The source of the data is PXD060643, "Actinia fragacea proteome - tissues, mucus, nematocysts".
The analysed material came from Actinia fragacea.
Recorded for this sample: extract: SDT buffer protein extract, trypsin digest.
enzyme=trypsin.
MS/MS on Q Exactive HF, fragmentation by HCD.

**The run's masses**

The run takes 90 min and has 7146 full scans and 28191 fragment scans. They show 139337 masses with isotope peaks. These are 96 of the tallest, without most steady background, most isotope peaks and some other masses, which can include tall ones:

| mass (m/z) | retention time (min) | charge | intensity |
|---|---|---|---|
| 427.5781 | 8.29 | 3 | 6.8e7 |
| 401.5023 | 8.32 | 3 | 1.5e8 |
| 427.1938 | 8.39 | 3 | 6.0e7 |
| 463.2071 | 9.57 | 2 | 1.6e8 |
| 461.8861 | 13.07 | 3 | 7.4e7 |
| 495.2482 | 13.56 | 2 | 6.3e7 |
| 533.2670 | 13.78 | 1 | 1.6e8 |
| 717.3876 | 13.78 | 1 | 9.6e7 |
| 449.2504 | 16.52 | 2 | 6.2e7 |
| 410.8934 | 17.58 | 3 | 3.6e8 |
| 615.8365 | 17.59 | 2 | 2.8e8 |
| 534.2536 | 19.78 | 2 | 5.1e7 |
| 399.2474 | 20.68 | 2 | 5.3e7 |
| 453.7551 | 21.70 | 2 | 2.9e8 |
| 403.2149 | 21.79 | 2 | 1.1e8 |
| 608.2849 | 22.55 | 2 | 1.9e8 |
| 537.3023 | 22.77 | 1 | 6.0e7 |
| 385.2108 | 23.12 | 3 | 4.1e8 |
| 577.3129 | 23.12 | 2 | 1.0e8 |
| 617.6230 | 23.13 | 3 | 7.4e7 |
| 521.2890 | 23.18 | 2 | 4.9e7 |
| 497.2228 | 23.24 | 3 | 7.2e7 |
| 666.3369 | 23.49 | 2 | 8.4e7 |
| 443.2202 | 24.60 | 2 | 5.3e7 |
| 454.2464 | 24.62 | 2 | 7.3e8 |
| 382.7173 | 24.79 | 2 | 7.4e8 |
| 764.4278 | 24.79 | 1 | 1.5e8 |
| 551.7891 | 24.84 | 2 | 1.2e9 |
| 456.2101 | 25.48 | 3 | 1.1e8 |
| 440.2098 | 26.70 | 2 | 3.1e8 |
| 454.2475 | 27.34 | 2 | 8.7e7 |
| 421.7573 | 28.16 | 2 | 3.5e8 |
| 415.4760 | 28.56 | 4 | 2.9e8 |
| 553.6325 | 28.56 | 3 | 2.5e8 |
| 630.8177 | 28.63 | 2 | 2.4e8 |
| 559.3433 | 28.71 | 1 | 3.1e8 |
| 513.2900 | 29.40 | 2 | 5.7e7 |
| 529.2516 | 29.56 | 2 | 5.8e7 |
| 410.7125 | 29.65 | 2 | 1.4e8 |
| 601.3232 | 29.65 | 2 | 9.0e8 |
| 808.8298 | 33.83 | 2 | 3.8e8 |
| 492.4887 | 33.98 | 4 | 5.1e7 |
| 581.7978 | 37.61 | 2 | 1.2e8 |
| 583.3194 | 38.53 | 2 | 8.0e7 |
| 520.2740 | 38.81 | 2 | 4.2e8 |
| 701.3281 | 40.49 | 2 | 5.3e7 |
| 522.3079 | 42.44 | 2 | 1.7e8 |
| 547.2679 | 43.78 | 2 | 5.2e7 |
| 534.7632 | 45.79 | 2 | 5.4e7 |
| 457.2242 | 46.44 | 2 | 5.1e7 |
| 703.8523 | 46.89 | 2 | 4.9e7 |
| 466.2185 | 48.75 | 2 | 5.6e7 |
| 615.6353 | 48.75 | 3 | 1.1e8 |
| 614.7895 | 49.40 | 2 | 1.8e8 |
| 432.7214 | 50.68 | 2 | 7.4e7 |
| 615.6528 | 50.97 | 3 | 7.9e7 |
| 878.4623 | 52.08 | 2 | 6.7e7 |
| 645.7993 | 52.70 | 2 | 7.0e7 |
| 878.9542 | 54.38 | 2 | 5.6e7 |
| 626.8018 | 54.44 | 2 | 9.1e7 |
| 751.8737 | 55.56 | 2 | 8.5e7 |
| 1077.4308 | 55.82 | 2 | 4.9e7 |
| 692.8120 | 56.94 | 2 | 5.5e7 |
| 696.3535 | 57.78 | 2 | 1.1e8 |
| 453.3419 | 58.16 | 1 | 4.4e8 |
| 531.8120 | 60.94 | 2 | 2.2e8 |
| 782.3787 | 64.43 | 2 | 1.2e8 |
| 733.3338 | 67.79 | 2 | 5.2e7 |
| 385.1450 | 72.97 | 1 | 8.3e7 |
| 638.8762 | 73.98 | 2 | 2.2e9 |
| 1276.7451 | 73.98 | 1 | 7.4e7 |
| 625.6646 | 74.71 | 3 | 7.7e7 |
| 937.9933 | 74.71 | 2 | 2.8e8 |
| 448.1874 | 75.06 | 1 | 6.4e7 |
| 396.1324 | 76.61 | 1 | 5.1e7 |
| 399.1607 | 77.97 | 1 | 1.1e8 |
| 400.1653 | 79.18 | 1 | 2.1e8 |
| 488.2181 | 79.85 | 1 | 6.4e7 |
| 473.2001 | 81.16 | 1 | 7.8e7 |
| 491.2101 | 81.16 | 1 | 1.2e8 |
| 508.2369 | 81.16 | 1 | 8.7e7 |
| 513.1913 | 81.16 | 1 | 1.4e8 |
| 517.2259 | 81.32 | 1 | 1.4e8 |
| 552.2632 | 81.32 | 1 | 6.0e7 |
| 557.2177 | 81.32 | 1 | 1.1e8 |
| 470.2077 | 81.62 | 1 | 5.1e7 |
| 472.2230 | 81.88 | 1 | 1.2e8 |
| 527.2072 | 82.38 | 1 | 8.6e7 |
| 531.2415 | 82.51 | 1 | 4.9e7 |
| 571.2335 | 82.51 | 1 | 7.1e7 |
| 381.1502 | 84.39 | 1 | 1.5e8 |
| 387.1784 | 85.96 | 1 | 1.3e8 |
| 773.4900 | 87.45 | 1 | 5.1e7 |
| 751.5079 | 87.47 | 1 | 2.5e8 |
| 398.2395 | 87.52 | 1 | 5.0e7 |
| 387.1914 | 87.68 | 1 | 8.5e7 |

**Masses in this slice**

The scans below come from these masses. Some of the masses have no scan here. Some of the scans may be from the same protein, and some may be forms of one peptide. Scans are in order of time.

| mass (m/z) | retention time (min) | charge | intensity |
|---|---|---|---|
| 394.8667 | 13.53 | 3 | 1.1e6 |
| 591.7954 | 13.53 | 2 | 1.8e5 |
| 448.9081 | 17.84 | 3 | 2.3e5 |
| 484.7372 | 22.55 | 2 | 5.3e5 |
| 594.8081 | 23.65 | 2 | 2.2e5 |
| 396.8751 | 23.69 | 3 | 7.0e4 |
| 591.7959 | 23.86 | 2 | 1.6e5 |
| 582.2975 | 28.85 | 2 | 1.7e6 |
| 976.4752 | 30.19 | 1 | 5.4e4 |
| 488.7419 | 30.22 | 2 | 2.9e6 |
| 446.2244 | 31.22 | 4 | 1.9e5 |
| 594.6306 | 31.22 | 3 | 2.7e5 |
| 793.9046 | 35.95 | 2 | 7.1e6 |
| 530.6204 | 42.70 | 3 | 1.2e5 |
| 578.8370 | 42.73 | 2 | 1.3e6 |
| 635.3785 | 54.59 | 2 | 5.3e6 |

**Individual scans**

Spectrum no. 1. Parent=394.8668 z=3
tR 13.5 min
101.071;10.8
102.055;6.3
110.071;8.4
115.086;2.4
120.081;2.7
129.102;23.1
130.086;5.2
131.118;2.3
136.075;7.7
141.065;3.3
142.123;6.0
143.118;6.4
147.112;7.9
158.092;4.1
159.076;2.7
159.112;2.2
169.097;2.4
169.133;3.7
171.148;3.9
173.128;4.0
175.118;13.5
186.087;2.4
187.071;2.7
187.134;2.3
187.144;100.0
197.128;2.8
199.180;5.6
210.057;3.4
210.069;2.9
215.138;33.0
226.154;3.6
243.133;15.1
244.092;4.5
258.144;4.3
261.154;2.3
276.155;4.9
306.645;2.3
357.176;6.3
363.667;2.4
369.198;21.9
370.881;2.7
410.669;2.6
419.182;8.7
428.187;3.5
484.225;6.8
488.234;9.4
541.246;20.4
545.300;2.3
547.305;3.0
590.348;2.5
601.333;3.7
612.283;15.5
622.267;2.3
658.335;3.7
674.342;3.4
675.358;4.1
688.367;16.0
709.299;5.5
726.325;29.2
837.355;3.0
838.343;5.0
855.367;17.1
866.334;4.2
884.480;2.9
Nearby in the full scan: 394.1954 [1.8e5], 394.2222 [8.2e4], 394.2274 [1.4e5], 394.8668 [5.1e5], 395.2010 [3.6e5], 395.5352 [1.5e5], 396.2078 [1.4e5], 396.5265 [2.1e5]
Putative peptide: TIIENAGDGHR (99%)
What each peak is: imm. E = 102.055, imm. H = 110.071, y1-NH3 = 158.092, y1 = 175.118, int. NA = 186.087, a2 = 187.144, b2-H2O = 197.128, b2 = 215.138, int. IE = 243.133, int. EN = 244.092, y6^2 = 306.645, int. IEN = 357.176, y7^2 = 363.667, y3 = 369.198, y8-H2O^2 = 419.182, y8^2 = 428.187, y4 = 484.225, y5 = 541.246, y6 = 612.283, y7-NH3 = 709.299, y7 = 726.325, y8-H2O = 837.355, y8-NH3 = 838.343, y8 = 855.367

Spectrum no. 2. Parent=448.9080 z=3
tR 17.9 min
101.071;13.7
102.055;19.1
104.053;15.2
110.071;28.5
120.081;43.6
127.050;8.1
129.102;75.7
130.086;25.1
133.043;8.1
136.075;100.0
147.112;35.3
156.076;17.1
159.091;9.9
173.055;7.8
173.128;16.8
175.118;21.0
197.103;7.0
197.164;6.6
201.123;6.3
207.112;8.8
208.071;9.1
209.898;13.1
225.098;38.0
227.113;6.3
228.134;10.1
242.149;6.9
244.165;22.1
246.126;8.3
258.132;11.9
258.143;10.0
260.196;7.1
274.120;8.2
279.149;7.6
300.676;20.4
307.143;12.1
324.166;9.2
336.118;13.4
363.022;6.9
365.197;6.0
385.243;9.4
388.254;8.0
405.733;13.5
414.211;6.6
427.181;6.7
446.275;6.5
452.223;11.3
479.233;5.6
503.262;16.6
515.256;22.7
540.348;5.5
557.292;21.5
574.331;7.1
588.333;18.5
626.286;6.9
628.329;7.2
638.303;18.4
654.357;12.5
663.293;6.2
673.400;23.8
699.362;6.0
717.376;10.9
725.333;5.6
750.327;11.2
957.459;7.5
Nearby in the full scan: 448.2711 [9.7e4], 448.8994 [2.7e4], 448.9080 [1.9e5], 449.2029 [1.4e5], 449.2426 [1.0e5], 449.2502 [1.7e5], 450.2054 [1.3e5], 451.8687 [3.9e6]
Putative peptide: RKDDLEAELQK (99%)
What each peak is: imm. Q = 101.071, imm. E = 102.055, y1-H2O = 129.102, y1-NH3 = 130.086, y1 = 147.112, b4^2 = 258.132, y2-NH3 = 258.143, y3 = 388.254, b8^2 = 479.233, b4 = 515.256, y5 = 588.333, y6-H2O = 699.362, y6 = 717.376, b8 = 957.459

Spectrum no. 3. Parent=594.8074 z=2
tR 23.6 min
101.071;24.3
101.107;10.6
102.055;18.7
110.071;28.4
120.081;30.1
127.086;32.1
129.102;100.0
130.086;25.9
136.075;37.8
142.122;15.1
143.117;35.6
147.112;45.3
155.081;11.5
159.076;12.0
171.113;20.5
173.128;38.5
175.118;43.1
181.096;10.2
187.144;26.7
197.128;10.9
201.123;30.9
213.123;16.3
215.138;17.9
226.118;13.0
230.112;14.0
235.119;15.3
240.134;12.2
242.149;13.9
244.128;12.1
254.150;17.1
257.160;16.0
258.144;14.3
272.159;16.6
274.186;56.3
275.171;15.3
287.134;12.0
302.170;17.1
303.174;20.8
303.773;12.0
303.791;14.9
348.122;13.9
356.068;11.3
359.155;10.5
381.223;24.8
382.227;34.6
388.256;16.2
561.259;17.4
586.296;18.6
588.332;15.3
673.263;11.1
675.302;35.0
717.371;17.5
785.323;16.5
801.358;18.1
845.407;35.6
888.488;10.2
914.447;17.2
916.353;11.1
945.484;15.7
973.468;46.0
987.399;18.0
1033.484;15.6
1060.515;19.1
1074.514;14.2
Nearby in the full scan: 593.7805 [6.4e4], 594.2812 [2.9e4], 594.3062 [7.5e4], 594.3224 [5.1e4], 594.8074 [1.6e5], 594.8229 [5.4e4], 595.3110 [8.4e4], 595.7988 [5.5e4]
Relative to scan 2, the neutral mass is about 156.10 Da lighter. The peaks in common include scan 2's y1, y3, y5 and y6. Moved by the same mass: that scan's b4 to 359.155 (b3 here), b8 to 801.358 (b7 here).
Putative peptide: KDDLEAELQK (99%)
What each peak is: imm. Q = 101.071, a1 = 101.107, imm. E = 102.055, y1-H2O = 129.102, y1-NH3 = 130.086, y1 = 147.112, b2-H2O = 226.118, b2 = 244.128, y2-H2O = 257.160, y2-NH3 = 258.144, y2 = 275.171, b3 = 359.155, y3 = 388.256, p-NH3^2 = 586.296, y5 = 588.332, y6 = 717.371, b7 = 801.358, b8 = 914.447, y8 = 945.484, y9 = 1060.515

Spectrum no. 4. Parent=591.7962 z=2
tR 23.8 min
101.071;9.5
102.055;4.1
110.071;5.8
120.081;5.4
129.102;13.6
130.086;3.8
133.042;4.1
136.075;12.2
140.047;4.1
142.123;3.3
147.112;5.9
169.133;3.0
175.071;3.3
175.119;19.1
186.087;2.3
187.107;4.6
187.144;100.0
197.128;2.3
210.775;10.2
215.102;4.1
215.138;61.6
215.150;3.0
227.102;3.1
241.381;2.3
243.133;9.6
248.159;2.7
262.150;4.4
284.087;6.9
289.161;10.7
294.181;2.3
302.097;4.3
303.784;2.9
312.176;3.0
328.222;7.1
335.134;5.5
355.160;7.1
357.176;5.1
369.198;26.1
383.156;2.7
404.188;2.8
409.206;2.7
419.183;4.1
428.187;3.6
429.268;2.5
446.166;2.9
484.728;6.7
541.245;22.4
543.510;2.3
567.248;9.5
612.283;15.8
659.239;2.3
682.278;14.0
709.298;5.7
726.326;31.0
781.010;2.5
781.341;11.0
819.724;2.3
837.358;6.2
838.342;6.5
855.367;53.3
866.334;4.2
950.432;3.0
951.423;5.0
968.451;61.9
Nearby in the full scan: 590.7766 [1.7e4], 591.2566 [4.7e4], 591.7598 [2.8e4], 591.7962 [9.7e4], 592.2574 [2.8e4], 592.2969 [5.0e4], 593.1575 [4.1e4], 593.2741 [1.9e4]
Same neutral mass as scan 1, at another charge, but 10 min later. Shared peaks include scan 1's b2, y1, y3, y5, y6, y7, y8 and y8^2.
Putative peptide: TIIENAGDGHR (99%)
What each peak is: imm. E = 102.055, imm. H = 110.071, y1 = 175.119, int. NA = 186.087, a2 = 187.144, b2-H2O = 197.128, b2 = 215.138, int. IE = 243.133, y2 = 312.176, b3 = 328.222, int. IEN = 357.176, y3 = 369.198, y8-H2O^2 = 419.183, y8^2 = 428.187, y9^2 = 484.728, y5 = 541.245, y6 = 612.283, y7-NH3 = 709.298, y7 = 726.326, y8-H2O = 837.358, y8-NH3 = 838.342, y8 = 855.367, y9-H2O = 950.432, y9-NH3 = 951.423, y9 = 968.451

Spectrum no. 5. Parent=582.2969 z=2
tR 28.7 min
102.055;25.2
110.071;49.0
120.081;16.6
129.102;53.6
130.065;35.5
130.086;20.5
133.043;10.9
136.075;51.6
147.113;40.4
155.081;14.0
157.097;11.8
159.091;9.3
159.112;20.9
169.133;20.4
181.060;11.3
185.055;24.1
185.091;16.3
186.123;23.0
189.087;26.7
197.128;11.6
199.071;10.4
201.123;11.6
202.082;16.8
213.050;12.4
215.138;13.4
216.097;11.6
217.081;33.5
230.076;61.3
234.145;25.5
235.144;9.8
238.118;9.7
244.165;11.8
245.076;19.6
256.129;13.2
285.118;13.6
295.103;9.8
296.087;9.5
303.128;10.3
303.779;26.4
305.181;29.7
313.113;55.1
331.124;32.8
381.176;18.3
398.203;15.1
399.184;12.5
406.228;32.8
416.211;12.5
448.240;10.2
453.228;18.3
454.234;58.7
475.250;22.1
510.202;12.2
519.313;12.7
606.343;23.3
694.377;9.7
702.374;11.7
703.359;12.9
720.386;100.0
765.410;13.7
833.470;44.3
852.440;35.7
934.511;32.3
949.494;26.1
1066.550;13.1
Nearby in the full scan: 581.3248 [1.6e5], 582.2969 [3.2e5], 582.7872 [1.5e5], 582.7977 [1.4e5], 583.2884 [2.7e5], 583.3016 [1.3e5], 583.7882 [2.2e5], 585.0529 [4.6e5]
Putative peptide: DNTINSLTASK (99%)
What each peak is: y1-H2O = 129.102, y1-NH3 = 130.086, y1 = 147.113, a2 = 202.082, b2-NH3 = 213.050, b2 = 230.076, y2 = 234.145, a3 = 303.128, y3 = 305.181, b3-H2O = 313.113, b3 = 331.124, y4 = 406.228, int. TINS = 416.211, y5 = 519.313, y6 = 606.343, y7-H2O = 702.374, y7-NH3 = 703.359, y7 = 720.386, y8 = 833.470, y9 = 934.511

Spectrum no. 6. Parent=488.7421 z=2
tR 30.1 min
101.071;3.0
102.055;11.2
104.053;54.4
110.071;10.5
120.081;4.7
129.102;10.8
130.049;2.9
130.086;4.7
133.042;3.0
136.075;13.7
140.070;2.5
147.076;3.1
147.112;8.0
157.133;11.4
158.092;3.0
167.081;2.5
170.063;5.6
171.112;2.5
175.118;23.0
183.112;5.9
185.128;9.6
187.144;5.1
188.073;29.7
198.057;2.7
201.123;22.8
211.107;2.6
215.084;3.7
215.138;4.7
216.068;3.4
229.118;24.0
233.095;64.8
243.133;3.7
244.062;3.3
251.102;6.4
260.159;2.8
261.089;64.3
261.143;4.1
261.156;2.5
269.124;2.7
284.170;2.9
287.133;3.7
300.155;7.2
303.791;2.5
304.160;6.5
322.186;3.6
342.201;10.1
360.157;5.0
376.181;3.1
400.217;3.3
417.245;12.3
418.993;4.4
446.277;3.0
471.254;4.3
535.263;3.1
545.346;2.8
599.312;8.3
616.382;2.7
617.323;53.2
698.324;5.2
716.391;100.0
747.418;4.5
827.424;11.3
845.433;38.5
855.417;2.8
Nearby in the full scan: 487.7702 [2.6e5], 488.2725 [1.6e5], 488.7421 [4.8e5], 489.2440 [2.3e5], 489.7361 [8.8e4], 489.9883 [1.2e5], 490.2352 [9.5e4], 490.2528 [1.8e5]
Putative peptide: MEVEALER (90%)
What each peak is: imm. E = 102.055, imm. M = 104.053, int. AL-CO = 157.133, y1-NH3 = 158.092, y1 = 175.118, int. AL = 185.128, int. EV-CO = 201.123, int. EV-H2O = 211.107, int. LE-CO = 215.138, int. EV = 229.118, a2 = 233.095, int. LE = 243.133, b2 = 261.089, y2-NH3 = 287.133, int. VEA = 300.155, y2 = 304.160, b3 = 360.157, y3-NH3 = 400.217, y3 = 417.245, y4-NH3 = 471.254, y5-H2O = 599.312, y5 = 617.323, y6 = 716.391, y7-H2O = 827.424, y7 = 845.433

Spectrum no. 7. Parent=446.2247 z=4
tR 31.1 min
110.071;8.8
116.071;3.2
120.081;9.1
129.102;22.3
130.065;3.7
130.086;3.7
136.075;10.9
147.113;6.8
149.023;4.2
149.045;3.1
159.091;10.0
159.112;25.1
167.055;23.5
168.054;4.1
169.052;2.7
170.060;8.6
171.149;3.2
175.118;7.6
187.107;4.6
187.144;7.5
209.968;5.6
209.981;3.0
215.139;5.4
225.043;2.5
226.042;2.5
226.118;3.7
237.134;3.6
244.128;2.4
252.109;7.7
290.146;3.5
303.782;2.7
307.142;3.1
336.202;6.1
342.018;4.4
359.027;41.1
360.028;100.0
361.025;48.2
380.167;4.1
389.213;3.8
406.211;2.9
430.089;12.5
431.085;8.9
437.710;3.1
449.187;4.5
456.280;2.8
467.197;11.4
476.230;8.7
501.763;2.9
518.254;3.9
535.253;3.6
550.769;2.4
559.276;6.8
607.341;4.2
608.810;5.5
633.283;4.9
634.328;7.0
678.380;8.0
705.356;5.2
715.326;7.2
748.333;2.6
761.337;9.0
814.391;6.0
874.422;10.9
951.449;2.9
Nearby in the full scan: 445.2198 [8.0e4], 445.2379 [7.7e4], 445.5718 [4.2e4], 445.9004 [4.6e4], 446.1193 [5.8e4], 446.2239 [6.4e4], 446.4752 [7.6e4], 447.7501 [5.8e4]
Putative peptide: NHQSVVDKLQDEVDR (99%)
What each peak is: imm. H = 110.071, y1 = 175.118, b2 = 252.109, y2 = 290.146, b3 = 380.167, y3 = 389.213, y10^3 = 406.211, y7^2 = 437.710, b4-H2O = 449.187, b4 = 467.197, y8^2 = 501.763, y4 = 518.254, y9-NH3^2 = 550.769, y9^2 = 559.276, y10^2 = 608.810, y5 = 633.283, y6 = 761.337, y7 = 874.422

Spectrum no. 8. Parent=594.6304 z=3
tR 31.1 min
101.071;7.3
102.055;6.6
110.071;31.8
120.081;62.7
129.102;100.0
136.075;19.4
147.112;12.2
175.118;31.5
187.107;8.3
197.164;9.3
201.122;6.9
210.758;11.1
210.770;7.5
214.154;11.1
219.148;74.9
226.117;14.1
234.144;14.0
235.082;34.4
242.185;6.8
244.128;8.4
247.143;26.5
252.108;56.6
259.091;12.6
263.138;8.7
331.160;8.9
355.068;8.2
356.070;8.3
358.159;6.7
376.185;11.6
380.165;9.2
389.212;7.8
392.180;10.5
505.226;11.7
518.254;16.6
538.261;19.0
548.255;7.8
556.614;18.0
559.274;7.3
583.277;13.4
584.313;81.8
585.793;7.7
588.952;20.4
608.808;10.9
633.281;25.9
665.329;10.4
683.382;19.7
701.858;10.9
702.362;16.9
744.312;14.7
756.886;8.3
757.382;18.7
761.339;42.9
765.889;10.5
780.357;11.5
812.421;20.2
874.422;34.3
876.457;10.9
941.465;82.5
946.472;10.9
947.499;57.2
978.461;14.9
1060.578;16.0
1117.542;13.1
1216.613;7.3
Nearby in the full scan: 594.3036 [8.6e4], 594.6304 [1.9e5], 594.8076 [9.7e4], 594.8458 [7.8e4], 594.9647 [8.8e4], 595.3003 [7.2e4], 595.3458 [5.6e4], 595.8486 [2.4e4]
Same neutral mass as scan 7, at another charge and at about the same time. The peaks in common include scan 7's y1, y3, y4, y5, y6, y7, y9^2 and y10^2.
Putative peptide: NHQSVVDKLQDEVDR (99%)
What each peak is: imm. Q = 101.071, imm. E = 102.055, imm. H = 110.071, y1 = 175.118, b2-NH3 = 235.082, b2 = 252.108, b3 = 380.165, y3 = 389.212, y4 = 518.254, b5-H2O = 548.255, y14^3 = 556.614, y9^2 = 559.274, p-NH3^3 = 588.952, y10^2 = 608.808, y5 = 633.281, b6 = 665.329, y12^2 = 701.858, y12^2+i = 702.362, y6-NH3 = 744.312, y13-H2O^2 = 756.886, y6 = 761.339, y13^2 = 765.889, b7 = 780.357, y7 = 874.422, y9 = 1117.542, y10 = 1216.613

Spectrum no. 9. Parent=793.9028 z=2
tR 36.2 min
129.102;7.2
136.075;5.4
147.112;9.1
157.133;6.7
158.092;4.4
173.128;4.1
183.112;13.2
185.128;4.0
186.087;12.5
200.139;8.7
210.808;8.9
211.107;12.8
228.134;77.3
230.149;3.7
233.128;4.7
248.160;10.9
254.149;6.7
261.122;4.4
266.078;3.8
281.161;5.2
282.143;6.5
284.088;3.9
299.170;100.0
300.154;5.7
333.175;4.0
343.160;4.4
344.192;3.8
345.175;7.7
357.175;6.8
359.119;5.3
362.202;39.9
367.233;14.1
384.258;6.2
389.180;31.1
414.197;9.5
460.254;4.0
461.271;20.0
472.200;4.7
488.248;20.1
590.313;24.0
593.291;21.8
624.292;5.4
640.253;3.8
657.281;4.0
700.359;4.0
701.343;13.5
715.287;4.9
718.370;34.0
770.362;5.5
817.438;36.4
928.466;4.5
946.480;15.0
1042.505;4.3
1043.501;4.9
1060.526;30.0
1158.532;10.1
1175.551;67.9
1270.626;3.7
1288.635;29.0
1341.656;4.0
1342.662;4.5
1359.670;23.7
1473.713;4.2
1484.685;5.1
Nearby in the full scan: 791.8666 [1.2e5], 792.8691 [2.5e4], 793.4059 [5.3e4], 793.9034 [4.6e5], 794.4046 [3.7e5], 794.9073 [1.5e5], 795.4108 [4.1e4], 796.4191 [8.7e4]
Putative peptide: INALDNEVQEVNTK (99%)
What each peak is: y1-H2O = 129.102, y1 = 147.112, int. AL-CO = 157.133, int. NA-CO = 158.092, int. AL = 185.128, int. NA = 186.087, a2 = 200.139, b2-NH3 = 211.107, b2 = 228.134, y2-H2O = 230.149, y2 = 248.160, b3-H2O = 281.161, b3-NH3 = 282.143, b3 = 299.170, int. ALD = 300.154, int. LDN = 343.160, y3-H2O = 344.192, y3-NH3 = 345.175, int. EVQ = 357.175, int. DNE = 359.119, y3 = 362.202, int. NALD = 414.197, y4 = 461.271, int. LDNE = 472.200, y5 = 590.313, b6-NH3 = 624.292, y6-H2O = 700.359, y6-NH3 = 701.343, y6 = 718.370, b7 = 770.362, y7 = 817.438, y8-H2O = 928.466, y8 = 946.480, y9-H2O = 1042.505, y9-NH3 = 1043.501, y9 = 1060.526, y10-NH3 = 1158.532, y10 = 1175.551, y11-H2O = 1270.626, y11 = 1288.635, y12-H2O = 1341.656, y12-H2O+i = 1342.662, y12 = 1359.670, y13 = 1473.713

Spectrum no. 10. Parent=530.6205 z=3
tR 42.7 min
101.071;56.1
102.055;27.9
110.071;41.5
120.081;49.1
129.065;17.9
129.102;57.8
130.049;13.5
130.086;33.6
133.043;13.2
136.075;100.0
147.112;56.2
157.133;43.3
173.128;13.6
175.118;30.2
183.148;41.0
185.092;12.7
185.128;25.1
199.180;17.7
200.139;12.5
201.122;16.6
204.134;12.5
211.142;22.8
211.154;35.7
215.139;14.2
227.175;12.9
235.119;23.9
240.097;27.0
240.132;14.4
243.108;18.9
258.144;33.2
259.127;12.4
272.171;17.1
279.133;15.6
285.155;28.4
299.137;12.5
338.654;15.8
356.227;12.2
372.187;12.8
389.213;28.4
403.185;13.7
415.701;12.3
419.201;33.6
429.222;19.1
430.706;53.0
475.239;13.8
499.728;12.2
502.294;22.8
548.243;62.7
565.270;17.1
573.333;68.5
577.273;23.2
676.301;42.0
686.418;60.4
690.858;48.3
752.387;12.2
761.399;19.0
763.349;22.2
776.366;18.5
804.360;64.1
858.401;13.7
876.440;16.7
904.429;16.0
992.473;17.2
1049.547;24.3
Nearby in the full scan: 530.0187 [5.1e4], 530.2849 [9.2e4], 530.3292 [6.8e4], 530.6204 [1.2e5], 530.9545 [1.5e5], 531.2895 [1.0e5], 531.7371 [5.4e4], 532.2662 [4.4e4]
Putative peptide: RDFEQQVLALNQK picked at isotope +1 (99%)
What each peak is: imm. Q = 101.071, imm. E = 102.055, imm. F = 120.081, y1-H2O = 129.102, y1-NH3 = 130.086, y1 = 147.112, y2-NH3 = 258.144, b5^2 = 338.654, y3-NH3 = 372.187, y3 = 389.213, b3 = 419.201, y4 = 502.294, b4 = 548.243, y5 = 573.333, b5 = 676.301, y6 = 686.418, a6 = 776.366, b6 = 804.360

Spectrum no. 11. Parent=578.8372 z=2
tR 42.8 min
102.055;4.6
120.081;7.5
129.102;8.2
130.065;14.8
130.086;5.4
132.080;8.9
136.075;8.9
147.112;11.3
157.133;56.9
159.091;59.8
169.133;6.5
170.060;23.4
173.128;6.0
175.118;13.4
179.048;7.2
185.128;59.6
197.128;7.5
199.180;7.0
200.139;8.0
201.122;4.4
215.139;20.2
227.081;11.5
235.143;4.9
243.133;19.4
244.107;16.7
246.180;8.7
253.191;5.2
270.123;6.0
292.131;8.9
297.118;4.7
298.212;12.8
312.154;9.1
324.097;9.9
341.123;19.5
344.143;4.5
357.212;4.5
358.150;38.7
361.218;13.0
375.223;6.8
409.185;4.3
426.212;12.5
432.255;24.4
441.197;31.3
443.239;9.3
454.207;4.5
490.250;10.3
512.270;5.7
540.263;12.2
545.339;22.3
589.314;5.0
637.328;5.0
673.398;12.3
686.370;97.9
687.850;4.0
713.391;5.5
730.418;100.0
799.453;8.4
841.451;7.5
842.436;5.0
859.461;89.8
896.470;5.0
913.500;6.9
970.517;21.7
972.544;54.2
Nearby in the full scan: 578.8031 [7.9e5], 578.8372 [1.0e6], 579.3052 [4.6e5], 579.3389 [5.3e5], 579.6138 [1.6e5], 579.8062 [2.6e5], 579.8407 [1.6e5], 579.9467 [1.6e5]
Putative peptide: ALLEGQLASVR (99%)
What each peak is: imm. E = 102.055, a2 = 157.133, y1 = 175.118, b2 = 185.128, int. LE-CO = 215.139, int. LE = 243.133, b3 = 298.212, y3 = 361.218, y4 = 432.255, y5 = 545.339, y6 = 673.398, y7-NH3 = 713.391, y7 = 730.418, y8-H2O = 841.451, y8-NH3 = 842.436, y8 = 859.461, y9 = 972.544

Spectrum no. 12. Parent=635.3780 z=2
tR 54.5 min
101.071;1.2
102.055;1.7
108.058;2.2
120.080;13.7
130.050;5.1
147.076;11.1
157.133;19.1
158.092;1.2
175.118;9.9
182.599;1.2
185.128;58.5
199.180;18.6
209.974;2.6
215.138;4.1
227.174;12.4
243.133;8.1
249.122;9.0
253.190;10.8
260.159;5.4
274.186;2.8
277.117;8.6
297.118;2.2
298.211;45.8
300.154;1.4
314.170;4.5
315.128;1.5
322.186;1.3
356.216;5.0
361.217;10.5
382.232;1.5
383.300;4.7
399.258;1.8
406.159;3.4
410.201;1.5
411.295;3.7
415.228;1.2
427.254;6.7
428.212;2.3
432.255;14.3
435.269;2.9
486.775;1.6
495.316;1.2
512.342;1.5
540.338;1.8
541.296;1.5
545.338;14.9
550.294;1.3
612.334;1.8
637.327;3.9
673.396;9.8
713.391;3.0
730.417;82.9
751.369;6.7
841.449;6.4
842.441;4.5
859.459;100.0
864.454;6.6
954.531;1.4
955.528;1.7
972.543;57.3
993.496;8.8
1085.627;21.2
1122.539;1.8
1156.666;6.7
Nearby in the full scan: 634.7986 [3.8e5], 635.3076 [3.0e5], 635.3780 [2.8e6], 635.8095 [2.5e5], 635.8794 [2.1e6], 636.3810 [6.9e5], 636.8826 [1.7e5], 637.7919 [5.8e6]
Against scan 11, the neutral mass is about 113.08 Da heavier. Recurring here: scan 11's y1, y3, y4, y5, y6, y7, y8 and y9. Moved by the same mass: that scan's b2 to 298.211 (b3 here), b3 to 411.295 (b4 here).
Putative peptide: LALLEGQLASVR (99%)
What each peak is: imm. Q = 101.071, imm. E = 102.055, a2 = 157.133, y1-NH3 = 158.092, y1 = 175.118, b2 = 185.128, int. LL-CO = 199.180, int. LE-CO = 215.138, int. LL = 227.174, int. LE = 243.133, y2 = 274.186, int. EGQ-H2O = 297.118, b3 = 298.211, int. LEG = 300.154, int. EGQ = 315.128, int. LLE = 356.216, y3 = 361.217, a4 = 383.300, b4 = 411.295, y4-NH3 = 415.228, int. ALLE = 427.254, int. LEGQ = 428.212, y4 = 432.255, y9^2 = 486.775, a5 = 512.342, b5 = 540.338, y5 = 545.338, y6 = 673.396, y7-NH3 = 713.391, y7 = 730.417, y8-H2O = 841.449, y8-NH3 = 842.441, y8 = 859.459, y9-H2O = 954.531, y9-H2O+i = 955.528, y9 = 972.543, y10 = 1085.627, y11 = 1156.666

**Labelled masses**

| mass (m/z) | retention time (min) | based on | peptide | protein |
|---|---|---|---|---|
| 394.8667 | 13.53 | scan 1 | TIIENAGDGHR | Major antigen-like (A0A6P8ILG1) |
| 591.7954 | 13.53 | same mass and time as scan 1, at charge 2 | TIIENAGDGHR | Major antigen-like (A0A6P8ILG1) |
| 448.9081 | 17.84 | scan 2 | RKDDLEAELQK | Major antigen-like (A0A6P8ILG1) |
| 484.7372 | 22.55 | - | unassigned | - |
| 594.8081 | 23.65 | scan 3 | KDDLEAELQK | Major antigen-like (A0A6P8ILG1) |
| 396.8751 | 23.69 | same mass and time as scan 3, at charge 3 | KDDLEAELQK | Major antigen-like (A0A6P8ILG1) |
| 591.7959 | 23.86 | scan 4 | TIIENAGDGHR | Major antigen-like (A0A6P8ILG1) |
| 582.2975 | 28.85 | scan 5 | DNTINSLTASK | Major antigen-like (A0A6P8ILG1) |
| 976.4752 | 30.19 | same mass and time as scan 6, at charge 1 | MEVEALER | Major antigen-like (A0A6P8ILG1) |
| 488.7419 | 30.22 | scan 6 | MEVEALER | Major antigen-like (A0A6P8ILG1) |
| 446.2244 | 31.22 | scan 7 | NHQSVVDKLQDEVDR | Major antigen-like (A0A6P8ILG1) |
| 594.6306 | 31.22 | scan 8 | NHQSVVDKLQDEVDR | Major antigen-like (A0A6P8ILG1) |
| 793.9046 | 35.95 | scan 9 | INALDNEVQEVNTK | Major antigen-like (A0A6P8ILG1) |
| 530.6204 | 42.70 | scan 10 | RDFEQQVLALNQK picked at isotope +1 | Major antigen-like (A0A6P8ILG1) |
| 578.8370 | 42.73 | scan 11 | ALLEGQLASVR | Major antigen-like (A0A6P8ILG1) |
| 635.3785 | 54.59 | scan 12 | LALLEGQLASVR | Major antigen-like (A0A6P8ILG1) |

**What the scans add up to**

- Scans 1, 2, 3, 4, 5, 6, 7, 8, 9, 10, 11 and 12: 10 peptides of Major antigen-like (LOC116302485, A0A6P8ILG1, Actinia tenebrosa). These scans cover residues 593-606, 671-683, 707-721, 1090-1101, 1361-1368, 1374-1384, 1567-1577 and 1762-1772 of its 2835 residues.